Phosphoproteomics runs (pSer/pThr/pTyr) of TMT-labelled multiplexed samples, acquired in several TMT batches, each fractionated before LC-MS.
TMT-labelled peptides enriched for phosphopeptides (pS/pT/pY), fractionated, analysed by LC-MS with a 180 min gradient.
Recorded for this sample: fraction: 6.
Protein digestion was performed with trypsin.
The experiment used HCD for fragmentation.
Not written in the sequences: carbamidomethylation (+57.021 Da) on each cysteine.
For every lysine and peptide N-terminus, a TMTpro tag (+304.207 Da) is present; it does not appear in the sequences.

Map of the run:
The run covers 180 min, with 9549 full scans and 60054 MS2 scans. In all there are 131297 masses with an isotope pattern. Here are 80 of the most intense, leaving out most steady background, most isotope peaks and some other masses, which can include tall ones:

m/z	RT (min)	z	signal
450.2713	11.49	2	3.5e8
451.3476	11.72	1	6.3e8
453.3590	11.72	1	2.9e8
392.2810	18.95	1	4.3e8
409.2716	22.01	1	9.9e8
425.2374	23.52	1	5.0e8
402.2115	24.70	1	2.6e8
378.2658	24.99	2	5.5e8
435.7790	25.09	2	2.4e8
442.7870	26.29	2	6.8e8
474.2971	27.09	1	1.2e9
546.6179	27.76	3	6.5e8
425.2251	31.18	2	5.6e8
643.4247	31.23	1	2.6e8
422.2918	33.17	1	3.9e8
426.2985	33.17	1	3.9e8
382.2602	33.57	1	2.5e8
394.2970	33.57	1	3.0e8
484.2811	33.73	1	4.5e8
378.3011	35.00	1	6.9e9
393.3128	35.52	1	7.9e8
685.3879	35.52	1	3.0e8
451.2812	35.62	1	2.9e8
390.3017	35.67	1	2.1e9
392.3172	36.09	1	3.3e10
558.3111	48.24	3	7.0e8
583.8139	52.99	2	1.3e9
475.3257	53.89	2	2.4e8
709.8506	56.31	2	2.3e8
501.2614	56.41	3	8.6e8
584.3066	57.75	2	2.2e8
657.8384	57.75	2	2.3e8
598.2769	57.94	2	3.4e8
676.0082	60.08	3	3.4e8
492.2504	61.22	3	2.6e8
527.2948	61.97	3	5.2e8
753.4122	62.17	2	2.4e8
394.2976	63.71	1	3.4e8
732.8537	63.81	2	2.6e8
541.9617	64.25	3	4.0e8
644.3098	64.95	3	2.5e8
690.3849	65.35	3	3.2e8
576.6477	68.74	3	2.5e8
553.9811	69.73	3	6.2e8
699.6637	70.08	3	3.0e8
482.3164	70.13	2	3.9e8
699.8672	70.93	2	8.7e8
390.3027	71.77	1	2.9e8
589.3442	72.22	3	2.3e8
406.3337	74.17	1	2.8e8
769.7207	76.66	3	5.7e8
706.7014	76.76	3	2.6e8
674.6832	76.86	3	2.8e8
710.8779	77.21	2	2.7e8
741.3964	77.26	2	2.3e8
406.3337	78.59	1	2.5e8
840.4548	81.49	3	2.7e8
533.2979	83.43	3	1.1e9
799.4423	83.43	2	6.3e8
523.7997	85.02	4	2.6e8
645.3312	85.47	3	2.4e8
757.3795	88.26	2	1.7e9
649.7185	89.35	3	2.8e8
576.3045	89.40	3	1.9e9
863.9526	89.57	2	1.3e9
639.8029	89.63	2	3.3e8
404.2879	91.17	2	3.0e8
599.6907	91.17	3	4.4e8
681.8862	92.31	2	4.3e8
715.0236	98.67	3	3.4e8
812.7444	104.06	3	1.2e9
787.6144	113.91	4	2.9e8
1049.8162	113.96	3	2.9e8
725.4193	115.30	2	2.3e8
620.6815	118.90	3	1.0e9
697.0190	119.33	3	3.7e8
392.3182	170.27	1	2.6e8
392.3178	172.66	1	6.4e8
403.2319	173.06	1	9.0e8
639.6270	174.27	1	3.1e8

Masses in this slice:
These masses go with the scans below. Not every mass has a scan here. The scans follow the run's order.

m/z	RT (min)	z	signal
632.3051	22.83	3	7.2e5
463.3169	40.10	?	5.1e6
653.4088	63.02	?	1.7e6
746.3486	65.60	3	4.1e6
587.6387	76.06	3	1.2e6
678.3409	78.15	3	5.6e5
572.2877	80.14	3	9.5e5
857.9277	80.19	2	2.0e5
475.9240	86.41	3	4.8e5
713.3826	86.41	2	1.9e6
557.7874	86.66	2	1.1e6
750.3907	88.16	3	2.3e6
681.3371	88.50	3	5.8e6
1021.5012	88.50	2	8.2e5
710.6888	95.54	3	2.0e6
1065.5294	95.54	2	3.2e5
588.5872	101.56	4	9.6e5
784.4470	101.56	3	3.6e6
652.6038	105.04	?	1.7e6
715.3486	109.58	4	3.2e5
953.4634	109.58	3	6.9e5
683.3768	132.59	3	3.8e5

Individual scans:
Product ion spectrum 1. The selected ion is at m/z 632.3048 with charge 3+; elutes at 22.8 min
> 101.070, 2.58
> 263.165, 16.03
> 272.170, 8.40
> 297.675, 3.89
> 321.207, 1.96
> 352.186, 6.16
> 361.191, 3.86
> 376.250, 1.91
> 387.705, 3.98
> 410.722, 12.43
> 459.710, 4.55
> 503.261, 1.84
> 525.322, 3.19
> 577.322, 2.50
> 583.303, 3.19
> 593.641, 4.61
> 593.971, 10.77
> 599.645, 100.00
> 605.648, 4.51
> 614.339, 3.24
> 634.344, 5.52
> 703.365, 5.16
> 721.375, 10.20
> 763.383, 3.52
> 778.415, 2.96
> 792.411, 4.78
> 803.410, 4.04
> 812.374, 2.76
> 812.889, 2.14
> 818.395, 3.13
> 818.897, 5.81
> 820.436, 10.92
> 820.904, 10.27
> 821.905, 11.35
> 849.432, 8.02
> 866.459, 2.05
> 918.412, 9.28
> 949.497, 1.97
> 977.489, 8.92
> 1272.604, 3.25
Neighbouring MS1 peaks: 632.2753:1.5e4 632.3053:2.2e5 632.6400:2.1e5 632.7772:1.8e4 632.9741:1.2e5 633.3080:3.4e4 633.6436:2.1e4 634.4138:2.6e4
Ions assigned: y_2 272.170 | y_4 525.322 | y_4^2 263.165 | y_7 918.412 | y_7^2 459.710 | b_1 376.250 | b_4 577.322 | b_5 634.344 | b_6 721.375 | b_7 792.411 | b_8 849.432 | b_9 977.489 | b_14^2 812.374 | y_5-H3PO4^2 297.675 | y_7-H3PO4 820.436 | y_7-H3PO4^2 410.722 | y_9-H3PO4^2 503.261 | b_6-H2O 703.365 | b_12-H3PO4 1272.604 | b_14-H3PO4^2 763.383 | a_9 949.497 | parent-H3PO4^3 599.645 | immonium Q 101.070
Peptide call: ASGGGSAGQPES(ph)PRPR, probability 99%

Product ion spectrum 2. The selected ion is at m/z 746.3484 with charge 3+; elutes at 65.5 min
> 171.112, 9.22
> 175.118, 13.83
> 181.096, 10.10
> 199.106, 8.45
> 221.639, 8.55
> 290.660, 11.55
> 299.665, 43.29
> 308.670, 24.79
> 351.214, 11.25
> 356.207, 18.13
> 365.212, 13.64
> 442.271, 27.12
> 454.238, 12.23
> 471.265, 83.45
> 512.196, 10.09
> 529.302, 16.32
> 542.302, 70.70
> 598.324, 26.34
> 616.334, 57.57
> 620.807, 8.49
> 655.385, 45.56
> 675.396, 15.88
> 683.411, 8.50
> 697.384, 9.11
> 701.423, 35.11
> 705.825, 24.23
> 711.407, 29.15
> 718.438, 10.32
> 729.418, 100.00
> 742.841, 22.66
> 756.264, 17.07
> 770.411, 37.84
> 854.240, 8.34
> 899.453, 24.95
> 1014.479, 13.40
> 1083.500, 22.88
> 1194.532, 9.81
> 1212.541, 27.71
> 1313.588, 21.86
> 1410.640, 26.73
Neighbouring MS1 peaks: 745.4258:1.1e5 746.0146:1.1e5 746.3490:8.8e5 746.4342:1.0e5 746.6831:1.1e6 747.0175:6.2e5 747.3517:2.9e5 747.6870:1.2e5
Ions assigned: y_1 175.118 | y_4 471.265 | y_5 542.302 | y_6 655.385 | y_7 770.411 | y_8 899.453 | y_9 1014.479 | b_1 442.271 | b_1^2 221.639 | b_2 529.302 | b_3 616.334 | b_3^2 308.670 | b_4 729.418 | b_4^2 365.212 | y_4-NH3 454.238 | y_10-H3PO4 1083.500 | y_11-H3PO4 1212.541 | y_12-H3PO4 1313.588 | y_13-H3PO4 1410.640 | y_13-H3PO4^2 705.825 | b_3-H2O 598.324 | b_3-H2O^2 299.665 | b_4-H2O 711.407 | b_4-H2O^2 356.207 | b_9-H3PO4^2 620.807 | b_11-H3PO4^2 742.841 | a_4 701.423 | int PT-CO 171.112 | int PT-H2O 181.096 | int PT 199.106
Peptide call: HSSLPTES(ph)DEDIAPAQR, probability 98%

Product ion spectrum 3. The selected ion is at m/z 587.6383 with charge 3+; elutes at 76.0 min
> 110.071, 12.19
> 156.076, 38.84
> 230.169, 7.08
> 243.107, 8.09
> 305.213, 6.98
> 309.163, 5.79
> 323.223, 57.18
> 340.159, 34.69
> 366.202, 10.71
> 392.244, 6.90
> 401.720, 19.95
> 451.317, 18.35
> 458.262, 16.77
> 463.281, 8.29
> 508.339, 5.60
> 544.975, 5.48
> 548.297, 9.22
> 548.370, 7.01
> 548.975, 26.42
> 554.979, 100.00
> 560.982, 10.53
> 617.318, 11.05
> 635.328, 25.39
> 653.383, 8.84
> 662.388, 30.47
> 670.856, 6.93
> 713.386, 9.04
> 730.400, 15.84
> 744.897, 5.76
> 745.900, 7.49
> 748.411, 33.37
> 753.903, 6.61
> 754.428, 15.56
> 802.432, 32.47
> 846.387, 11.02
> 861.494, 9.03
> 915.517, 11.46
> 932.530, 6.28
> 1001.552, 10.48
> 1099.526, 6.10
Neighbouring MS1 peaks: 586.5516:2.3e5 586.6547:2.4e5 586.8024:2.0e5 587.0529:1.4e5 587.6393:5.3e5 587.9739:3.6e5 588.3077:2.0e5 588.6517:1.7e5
Ions assigned: y_1 451.317 | y_2 508.339 | y_4 802.432 | y_4^2 401.720 | y_5 915.517 | y_5^2 458.262 | parent-H3PO4^3 554.979 | intact tag 305.213
Peptide call: TS(ph)CLLFM(ox)GK, probability 55%; else T(ph)SCLLFM(ox)GK, probability 25%

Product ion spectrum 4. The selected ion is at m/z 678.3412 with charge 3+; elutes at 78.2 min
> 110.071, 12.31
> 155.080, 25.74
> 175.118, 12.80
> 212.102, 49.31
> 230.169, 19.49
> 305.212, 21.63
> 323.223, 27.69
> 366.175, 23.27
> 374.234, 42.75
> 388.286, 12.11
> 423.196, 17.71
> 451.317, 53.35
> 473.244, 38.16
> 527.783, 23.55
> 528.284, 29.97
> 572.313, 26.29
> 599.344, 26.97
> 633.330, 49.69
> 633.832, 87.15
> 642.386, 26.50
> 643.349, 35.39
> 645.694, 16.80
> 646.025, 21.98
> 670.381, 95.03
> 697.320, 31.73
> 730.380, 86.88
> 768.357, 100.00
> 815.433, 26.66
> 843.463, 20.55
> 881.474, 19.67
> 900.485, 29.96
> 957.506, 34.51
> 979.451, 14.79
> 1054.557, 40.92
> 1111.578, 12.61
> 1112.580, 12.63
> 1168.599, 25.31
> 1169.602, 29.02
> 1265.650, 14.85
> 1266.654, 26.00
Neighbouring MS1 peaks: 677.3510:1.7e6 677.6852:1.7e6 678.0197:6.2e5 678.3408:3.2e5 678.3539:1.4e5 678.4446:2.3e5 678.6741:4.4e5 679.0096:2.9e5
Ions assigned: y_1 175.118 | y_5 473.244 | y_6 572.313 | y_7 643.349 | y_8 730.380 | y_9 843.463 | y_10 900.485 | y_11 957.506 | y_12 1054.557 | y_12^2 527.783 | y_13 1111.578 | y_14 1168.599 | y_15 1265.650 | y_15^2 633.330 | b_4 697.320 | b_5 768.357 | b_8 979.451 | b_4-H3PO4 599.344 | b_5-H3PO4 670.381 | b_8-H3PO4 881.474 | int PG 155.080 | int PGG 212.102 | int PGGPG 366.175 | int PGGPGG 423.196 | intact tag 305.212 | y_12^2 M+1 528.284 | y_13 M+1 1112.580 | y_14 M+1 1169.602
Peptide call: S(ph)PAGAPGGPGGLSAVGSGPR, probability 99%

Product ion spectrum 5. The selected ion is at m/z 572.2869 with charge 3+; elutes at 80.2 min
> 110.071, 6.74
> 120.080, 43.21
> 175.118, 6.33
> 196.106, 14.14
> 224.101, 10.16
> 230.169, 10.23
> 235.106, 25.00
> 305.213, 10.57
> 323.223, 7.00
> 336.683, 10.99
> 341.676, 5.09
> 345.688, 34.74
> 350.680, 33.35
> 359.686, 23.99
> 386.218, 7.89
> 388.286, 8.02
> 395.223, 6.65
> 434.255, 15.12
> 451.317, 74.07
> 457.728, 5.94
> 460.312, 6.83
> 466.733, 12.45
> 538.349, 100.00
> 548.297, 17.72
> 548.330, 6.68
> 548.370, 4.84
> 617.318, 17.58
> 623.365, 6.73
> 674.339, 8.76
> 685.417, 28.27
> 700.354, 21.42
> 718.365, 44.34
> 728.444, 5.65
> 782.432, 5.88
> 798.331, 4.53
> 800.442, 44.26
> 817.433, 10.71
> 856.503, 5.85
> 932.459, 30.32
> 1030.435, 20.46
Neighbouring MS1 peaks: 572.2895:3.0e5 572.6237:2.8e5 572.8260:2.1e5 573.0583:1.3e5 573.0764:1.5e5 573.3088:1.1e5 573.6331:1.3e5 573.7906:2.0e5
Ions assigned: y_1 451.317 | y_2 538.349 | y_3 685.417 | y_4 800.442 | b_1 434.255 | b_2 548.297 | b_6 1030.435 | y_4-H2O 782.432 | b_3-H3PO4 617.318 | b_4-H3PO4 718.365 | b_4-H2O 798.331 | b_5-H3PO4 817.433 | b_6-H3PO4 932.459 | int FS 235.106 | immonium F 120.080 | intact tag 305.213
Peptide call: ENS(ph)TVDFSK, probability 90%; else ENST(ph)VDFSK, probability 5%

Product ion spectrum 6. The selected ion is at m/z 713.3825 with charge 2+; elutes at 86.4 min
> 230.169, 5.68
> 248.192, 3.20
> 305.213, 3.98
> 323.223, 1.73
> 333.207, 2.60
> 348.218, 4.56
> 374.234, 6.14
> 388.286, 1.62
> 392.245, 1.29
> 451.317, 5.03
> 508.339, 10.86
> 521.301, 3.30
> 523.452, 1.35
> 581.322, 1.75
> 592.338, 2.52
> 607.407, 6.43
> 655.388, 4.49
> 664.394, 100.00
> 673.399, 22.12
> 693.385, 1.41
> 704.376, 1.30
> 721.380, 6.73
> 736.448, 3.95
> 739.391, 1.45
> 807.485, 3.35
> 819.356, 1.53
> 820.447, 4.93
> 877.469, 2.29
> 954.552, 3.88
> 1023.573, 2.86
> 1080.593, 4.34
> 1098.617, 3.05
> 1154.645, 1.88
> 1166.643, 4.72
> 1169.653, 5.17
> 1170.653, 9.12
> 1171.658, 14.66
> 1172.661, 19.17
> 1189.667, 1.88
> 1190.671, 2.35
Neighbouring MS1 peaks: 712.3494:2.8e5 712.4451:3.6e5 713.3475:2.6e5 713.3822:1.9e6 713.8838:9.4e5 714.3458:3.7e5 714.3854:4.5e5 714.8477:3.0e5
Ions assigned: y_1 451.317 | y_2 508.339 | y_3 607.407 | y_4 736.448 | y_5 807.485 | y_6 954.552 | b_4 819.356 | b_2-H3PO4 521.301 | b_3-H3PO4 592.338 | b_4-H3PO4 721.380 | b_5-H3PO4 820.447 | b_6-H3PO4 877.469 | parent-H3PO4^2 664.394 | parent-H2O^2 704.376 | intact tag 305.213
Peptide call: S(ph)FAEVGK, probability 98%

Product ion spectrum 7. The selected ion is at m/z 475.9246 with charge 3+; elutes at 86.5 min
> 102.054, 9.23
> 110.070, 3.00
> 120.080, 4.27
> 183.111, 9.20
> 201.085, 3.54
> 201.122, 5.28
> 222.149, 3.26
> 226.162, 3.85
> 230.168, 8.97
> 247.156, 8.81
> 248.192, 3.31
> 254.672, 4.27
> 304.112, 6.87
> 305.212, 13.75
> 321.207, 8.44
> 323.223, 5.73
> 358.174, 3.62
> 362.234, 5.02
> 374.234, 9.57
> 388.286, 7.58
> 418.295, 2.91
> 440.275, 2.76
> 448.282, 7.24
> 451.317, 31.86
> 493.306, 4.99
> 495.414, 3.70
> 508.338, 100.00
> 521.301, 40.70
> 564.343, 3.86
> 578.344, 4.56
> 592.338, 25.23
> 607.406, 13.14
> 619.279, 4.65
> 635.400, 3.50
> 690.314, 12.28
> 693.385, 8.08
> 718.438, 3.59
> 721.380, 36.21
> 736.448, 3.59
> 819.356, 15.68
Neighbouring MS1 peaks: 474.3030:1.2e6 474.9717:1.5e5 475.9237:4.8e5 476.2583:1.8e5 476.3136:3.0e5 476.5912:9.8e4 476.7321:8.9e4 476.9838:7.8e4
Same neutral mass as scan 6, at another charge and at about the same time. Shared peaks include that scan's b_4, y_1, y_2, y_3 and y_4.
Ions assigned: y_1 451.317 | y_1^2 226.162 | y_2 508.338 | y_2^2 254.672 | y_3 607.406 | y_4 736.448 | b_2 619.279 | b_3 690.314 | b_4 819.356 | y_4-H2O 718.438 | b_2-H3PO4 521.301 | b_3-H3PO4 592.338 | b_4-H3PO4 721.380 | int AE 201.085 | immonium E 102.054 | immonium F 120.080 | intact tag 305.212
Peptide call: S(ph)FAEVGK, probability 99%

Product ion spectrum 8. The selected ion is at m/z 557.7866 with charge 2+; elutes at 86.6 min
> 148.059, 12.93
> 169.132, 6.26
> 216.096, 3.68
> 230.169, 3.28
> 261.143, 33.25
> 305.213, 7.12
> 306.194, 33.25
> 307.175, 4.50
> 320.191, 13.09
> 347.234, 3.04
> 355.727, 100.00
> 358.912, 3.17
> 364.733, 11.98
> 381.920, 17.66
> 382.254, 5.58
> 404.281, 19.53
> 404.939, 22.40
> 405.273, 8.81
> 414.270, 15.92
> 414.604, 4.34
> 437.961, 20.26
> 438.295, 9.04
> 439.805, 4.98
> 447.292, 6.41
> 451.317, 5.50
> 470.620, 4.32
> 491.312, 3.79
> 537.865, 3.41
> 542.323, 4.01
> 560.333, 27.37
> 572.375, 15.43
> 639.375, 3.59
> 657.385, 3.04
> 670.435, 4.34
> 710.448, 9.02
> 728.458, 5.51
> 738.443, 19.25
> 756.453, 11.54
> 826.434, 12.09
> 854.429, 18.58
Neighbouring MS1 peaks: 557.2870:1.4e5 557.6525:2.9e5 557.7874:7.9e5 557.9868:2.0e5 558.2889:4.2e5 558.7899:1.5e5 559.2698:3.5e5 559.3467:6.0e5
Ions assigned: y_1 148.059 | y_2 261.143 | b_1 404.281 | b_2 491.312 | b_5 854.429 | b_3-H3PO4 560.333 | b_4-H3PO4 657.385 | b_5-H3PO4 756.453 | a_5 826.434 | intact tag 305.213
Peptide call: VSS(ph)PVLE, probability 99%

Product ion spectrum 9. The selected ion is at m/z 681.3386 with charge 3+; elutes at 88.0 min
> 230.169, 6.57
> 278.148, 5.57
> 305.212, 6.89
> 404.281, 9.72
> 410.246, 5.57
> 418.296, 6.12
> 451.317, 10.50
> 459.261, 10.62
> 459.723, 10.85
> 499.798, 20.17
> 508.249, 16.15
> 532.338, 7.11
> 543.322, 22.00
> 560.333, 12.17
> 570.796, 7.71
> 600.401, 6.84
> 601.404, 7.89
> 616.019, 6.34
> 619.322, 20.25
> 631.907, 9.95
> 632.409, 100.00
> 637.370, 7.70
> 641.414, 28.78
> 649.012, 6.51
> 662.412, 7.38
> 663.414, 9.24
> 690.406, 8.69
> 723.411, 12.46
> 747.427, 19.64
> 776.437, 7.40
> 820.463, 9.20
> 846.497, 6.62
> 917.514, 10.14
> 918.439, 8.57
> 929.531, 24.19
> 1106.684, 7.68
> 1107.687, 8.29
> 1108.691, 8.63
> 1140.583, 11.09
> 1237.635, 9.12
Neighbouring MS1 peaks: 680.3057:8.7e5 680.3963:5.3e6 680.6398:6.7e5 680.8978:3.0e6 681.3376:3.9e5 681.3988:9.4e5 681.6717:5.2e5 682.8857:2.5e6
Ions assigned: y_5 543.322 | y_8 918.439 | y_8^2 459.723 | y_9^2 508.249 | b_1 404.281 | b_2 532.338 | b_4 690.406 | b_5 747.427 | b_6 846.497 | y_7-H3PO4 723.411 | y_8-H3PO4 820.463 | y_9-H3PO4 917.514 | y_9-H3PO4^2 459.261 | b_7-H3PO4 929.531 | a_4 662.412 | intact tag 305.212
Peptide call: VQGTGVT(ph)PPPT(ph)PLGTR, probability 98%

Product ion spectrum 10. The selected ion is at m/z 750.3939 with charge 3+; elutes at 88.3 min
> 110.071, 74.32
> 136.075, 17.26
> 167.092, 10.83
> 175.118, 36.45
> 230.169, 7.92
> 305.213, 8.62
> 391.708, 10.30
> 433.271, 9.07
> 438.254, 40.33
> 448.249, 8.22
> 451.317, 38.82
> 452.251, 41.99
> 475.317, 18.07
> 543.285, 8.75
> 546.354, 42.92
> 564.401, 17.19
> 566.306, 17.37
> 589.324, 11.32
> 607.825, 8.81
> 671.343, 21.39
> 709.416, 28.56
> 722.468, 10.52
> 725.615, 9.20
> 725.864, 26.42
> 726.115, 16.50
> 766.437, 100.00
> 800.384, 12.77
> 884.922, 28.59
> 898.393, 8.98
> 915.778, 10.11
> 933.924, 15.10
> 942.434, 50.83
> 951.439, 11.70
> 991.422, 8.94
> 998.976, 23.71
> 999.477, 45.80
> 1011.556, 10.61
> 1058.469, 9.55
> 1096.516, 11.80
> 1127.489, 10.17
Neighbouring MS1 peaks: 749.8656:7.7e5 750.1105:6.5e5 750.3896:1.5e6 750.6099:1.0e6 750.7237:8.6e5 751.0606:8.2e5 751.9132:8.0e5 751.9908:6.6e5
Ions assigned: y_1 451.317 | y_2 564.401 | y_4 722.468 | y_7 1011.556 | b_1 433.271 | b_5 898.393 | b_3-H3PO4 589.324 | intact tag 305.213
Peptide call: QSS(ph)PNLQVSSDGTLK, probability 65%; else QS(ph)SPNLQVSSDGTLK, probability 20%

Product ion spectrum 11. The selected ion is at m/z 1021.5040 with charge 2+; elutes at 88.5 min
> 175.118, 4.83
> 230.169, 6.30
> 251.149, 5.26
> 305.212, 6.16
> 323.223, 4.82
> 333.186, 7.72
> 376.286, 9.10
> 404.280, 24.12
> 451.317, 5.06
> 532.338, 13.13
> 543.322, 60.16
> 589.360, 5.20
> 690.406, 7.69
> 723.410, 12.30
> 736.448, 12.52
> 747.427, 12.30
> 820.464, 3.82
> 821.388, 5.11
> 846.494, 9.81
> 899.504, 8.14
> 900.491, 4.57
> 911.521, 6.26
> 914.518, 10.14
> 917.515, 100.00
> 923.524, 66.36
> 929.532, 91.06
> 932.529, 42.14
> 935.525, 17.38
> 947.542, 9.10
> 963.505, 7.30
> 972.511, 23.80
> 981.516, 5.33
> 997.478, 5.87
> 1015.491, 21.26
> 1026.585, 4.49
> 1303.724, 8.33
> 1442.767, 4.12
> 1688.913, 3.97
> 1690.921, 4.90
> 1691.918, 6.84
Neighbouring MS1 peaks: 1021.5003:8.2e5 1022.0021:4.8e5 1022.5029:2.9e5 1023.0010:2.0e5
Same neutral mass as scan 9, in a different charge state. The peaks in common include that scan's b_1, b_2, b_4, b_5, b_6 and y_5.
Ions assigned: y_1 175.118 | y_3 333.186 | y_5 543.322 | y_7 821.388 | y_9 1015.491 | b_1 404.280 | b_2 532.338 | b_3 589.360 | b_4 690.406 | b_5 747.427 | b_6 846.494 | y_7-H3PO4 723.410 | y_8-H3PO4 820.464 | y_9-H3PO4 917.515 | y_9-H2O 997.478 | b_7-H3PO4 929.532 | b_8-H3PO4 1026.585 | a_1 376.286 | parent-H3PO4^2 972.511 | intact tag 305.212
Peptide call: VQGTGVT(ph)PPPT(ph)PLGTR, probability 99%

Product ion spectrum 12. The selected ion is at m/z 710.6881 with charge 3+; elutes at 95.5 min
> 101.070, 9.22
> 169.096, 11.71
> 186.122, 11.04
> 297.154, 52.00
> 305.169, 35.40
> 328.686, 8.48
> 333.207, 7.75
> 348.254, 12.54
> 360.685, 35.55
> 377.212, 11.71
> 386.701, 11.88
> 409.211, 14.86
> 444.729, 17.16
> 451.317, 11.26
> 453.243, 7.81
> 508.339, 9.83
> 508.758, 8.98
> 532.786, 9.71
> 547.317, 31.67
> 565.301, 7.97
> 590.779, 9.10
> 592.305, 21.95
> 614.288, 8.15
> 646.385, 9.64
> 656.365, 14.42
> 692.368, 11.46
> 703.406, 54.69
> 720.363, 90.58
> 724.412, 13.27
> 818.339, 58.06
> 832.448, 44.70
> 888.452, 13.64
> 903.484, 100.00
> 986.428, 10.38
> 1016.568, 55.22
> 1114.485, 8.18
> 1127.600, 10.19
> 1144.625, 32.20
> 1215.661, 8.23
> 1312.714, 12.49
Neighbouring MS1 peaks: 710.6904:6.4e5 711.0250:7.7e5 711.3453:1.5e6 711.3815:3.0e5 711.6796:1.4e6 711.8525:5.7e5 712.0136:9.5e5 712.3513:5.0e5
Ions assigned: y_3 377.212 | y_5 547.317 | y_6 646.385 | y_7 703.406 | y_8 832.448 | y_9 903.484 | y_10 1016.568 | y_11 1144.625 | y_12 1215.661 | y_13 1312.714 | b_4 818.339 | b_6 986.428 | b_7 1114.485 | y_11-NH3 1127.600 | b_3-H3PO4 592.305 | b_4-H3PO4 720.363 | b_6-H3PO4 888.452 | a_1 348.254 | int PA 169.096 | int QPA 297.154 | immonium Q 101.070
Peptide call: AS(ph)M(ox)QPAQIAEGVGITTR, probability 90%

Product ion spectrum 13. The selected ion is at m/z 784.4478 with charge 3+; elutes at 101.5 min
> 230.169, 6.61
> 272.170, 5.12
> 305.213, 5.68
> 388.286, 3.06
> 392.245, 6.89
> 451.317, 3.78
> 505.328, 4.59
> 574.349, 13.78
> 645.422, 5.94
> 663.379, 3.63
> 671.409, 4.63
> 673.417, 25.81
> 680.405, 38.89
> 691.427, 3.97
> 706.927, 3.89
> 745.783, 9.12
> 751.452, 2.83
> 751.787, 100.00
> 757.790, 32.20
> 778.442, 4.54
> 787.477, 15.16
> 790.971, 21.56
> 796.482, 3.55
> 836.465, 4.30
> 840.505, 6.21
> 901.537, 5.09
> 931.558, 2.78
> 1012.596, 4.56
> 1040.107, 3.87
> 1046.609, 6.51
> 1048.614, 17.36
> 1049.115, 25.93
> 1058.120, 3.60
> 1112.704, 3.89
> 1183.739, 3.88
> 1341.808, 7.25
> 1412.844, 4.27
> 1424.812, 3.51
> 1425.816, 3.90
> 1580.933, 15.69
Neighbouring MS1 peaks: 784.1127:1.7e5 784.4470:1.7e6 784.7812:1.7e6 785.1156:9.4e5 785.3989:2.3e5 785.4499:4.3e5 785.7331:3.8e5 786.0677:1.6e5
Ions assigned: y_2 272.170 | y_6 680.405 | y_7 1112.704 | y_8 1183.739 | y_10 1341.808 | y_10^2 671.409 | y_11 1412.844 | y_11^2 706.927 | y_13 1580.933 | y_13^2 790.971 | y_14^2 840.505 | b_1 392.245 | b_2 505.328 | b_11^2 836.465 | y_6-NH3 663.379 | y_16-H3PO4^2 931.558 | b_3-H3PO4 574.349 | b_4-H3PO4 673.417 | b_11-H3PO4^2 787.477 | parent-H3PO4^3 751.787 | parent-H2O^3 778.442 | intact tag 305.213
Peptide call: SLS(ph)VPAAGTAKPPTLPR, probability 99%

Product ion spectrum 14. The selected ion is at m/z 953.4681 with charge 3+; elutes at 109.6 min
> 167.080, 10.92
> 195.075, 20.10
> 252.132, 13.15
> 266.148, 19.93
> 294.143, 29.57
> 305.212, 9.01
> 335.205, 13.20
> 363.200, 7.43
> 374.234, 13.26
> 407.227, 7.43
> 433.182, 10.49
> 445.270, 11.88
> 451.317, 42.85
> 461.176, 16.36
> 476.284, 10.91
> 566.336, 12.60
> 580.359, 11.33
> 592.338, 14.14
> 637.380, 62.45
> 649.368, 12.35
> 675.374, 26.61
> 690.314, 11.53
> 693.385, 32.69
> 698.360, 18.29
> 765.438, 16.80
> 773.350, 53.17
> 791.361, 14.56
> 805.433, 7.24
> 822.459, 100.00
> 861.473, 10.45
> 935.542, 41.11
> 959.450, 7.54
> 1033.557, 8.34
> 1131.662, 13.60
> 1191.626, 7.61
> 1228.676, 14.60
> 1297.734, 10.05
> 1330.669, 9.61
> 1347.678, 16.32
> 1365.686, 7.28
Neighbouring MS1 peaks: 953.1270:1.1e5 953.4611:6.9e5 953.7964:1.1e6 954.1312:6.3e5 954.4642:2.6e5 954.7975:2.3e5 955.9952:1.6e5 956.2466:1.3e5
Ions assigned: y_1 451.317 | y_2 580.359 | y_3 637.380 | y_4 765.438 | y_5 822.459 | y_6 935.542 | y_8 1131.662 | y_8^2 566.336 | y_10^2 698.360 | b_3 690.314 | b_4 791.361 | b_6 959.450 | y_5-NH3 805.433 | y_10-H3PO4 1297.734 | y_10-H3PO4^2 649.368 | b_2-H3PO4 445.270 | b_3-H3PO4 592.338 | b_4-H3PO4 693.385 | b_4-H2O 773.350 | b_6-H3PO4 861.473 | b_8-H3PO4 1033.557 | b_10-H3PO4 1191.626 | b_12-H3PO4 1365.686 | int PS(ph)PV 461.176 | intact tag 305.212
Peptide call: S(ph)AFTPATATGSSPS(ph)PVLGQGEK, probability 98%

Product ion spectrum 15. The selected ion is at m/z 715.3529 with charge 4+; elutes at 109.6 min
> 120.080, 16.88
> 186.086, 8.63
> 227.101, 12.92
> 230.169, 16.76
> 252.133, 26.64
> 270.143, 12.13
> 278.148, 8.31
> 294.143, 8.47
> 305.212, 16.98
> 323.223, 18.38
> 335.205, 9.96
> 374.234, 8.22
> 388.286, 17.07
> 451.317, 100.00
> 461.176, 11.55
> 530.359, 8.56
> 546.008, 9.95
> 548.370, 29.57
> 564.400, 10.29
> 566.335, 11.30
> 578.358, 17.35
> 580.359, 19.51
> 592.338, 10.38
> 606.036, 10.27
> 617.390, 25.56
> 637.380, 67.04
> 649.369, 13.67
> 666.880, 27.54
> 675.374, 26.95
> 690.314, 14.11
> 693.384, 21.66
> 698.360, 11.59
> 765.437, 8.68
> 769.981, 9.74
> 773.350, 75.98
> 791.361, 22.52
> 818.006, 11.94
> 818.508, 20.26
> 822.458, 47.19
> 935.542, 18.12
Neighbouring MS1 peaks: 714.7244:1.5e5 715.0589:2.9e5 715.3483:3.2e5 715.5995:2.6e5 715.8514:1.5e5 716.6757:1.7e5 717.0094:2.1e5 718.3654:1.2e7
Same neutral mass as scan 14, in a different charge state and at about the same time. The peaks in common include that scan's y_1, y_2, y_3, y_4, y_5, y_6, y_8^2 and y_10^2.
Ions assigned: y_1 451.317 | y_2 580.359 | y_3 637.380 | y_4 765.437 | y_5 822.458 | y_6 935.542 | y_8^2 566.335 | y_10^2 698.360 | b_3 690.314 | b_4 791.361 | y_10-H3PO4^2 649.369 | b_3-H3PO4 592.338 | b_4-H3PO4 693.384 | b_4-H2O 773.350 | int GQ 186.086 | int TPA-H2O 252.133 | int TPA 270.143 | int PS(ph)PV 461.176 | immonium F 120.080 | intact tag 305.212
Peptide call: S(ph)AFTPATATGSSPS(ph)PVLGQGEK, probability 80%; else S(ph)AFTPATATGSS(ph)PSPVLGQGEK, probability 5%

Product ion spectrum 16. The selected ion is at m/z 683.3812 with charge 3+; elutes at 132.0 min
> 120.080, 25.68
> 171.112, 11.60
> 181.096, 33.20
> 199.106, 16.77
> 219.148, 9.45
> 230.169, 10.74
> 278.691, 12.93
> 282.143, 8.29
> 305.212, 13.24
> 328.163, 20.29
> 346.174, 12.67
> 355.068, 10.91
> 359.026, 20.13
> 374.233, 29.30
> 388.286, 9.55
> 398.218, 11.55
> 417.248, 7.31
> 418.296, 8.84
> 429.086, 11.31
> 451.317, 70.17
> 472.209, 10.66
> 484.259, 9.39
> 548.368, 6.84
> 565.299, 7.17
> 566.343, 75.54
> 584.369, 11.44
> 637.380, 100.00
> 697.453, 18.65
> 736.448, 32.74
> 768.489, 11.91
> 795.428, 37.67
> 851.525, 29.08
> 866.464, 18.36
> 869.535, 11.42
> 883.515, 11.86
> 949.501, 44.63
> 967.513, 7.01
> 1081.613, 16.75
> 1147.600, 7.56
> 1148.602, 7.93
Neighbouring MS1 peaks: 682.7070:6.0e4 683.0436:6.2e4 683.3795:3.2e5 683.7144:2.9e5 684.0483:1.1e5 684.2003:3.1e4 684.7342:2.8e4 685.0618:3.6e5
Ions assigned: y_1 451.317 | y_2 566.343 | y_3 637.380 | y_4 736.448 | y_5 883.515 | y_7 1081.613 | b_1 472.209 | b_4 795.428 | b_5 866.464 | b_6 967.513 | b_3-H3PO4 584.369 | b_4-H3PO4 697.453 | b_5-H3PO4 768.489 | b_6-H3PO4 869.535 | b_6-H2O 949.501 | b_8-H2O 1147.600 | int VA 171.112 | int TP-H2O 181.096 | int TP 199.106 | int PTF-H2O 328.163 | int PTF 346.174 | immonium F 120.080 | intact tag 305.212 | b_8-H2O M+1 1148.602
Peptide call: S(ph)PLIATPTFVADK, probability 99%

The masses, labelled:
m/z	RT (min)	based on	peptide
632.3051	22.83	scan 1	ASGGGSAGQPES(ph)PRPR
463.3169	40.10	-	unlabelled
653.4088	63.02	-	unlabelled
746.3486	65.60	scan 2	HSSLPTES(ph)DEDIAPAQR
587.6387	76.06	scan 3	TS(ph)CLLFM(ox)GK (uncertain)
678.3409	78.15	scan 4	S(ph)PAGAPGGPGGLSAVGSGPR
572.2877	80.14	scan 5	ENS(ph)TVDFSK (site uncertain)
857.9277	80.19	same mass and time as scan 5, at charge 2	ENS(ph)TVDFSK (site uncertain)
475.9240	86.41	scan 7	S(ph)FAEVGK
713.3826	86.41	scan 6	S(ph)FAEVGK
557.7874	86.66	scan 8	VSS(ph)PVLE
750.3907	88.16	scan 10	QSS(ph)PNLQVSSDGTLK (site uncertain)
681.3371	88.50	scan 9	VQGTGVT(ph)PPPT(ph)PLGTR
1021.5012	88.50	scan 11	VQGTGVT(ph)PPPT(ph)PLGTR
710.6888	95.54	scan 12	AS(ph)M(ox)QPAQIAEGVGITTR
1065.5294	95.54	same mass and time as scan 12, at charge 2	AS(ph)M(ox)QPAQIAEGVGITTR
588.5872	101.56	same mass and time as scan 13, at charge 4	SLS(ph)VPAAGTAKPPTLPR
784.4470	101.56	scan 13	SLS(ph)VPAAGTAKPPTLPR
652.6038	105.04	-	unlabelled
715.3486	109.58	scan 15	S(ph)AFTPATATGSSPS(ph)PVLGQGEK (site uncertain)
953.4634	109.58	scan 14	S(ph)AFTPATATGSSPS(ph)PVLGQGEK
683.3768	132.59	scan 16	S(ph)PLIATPTFVADK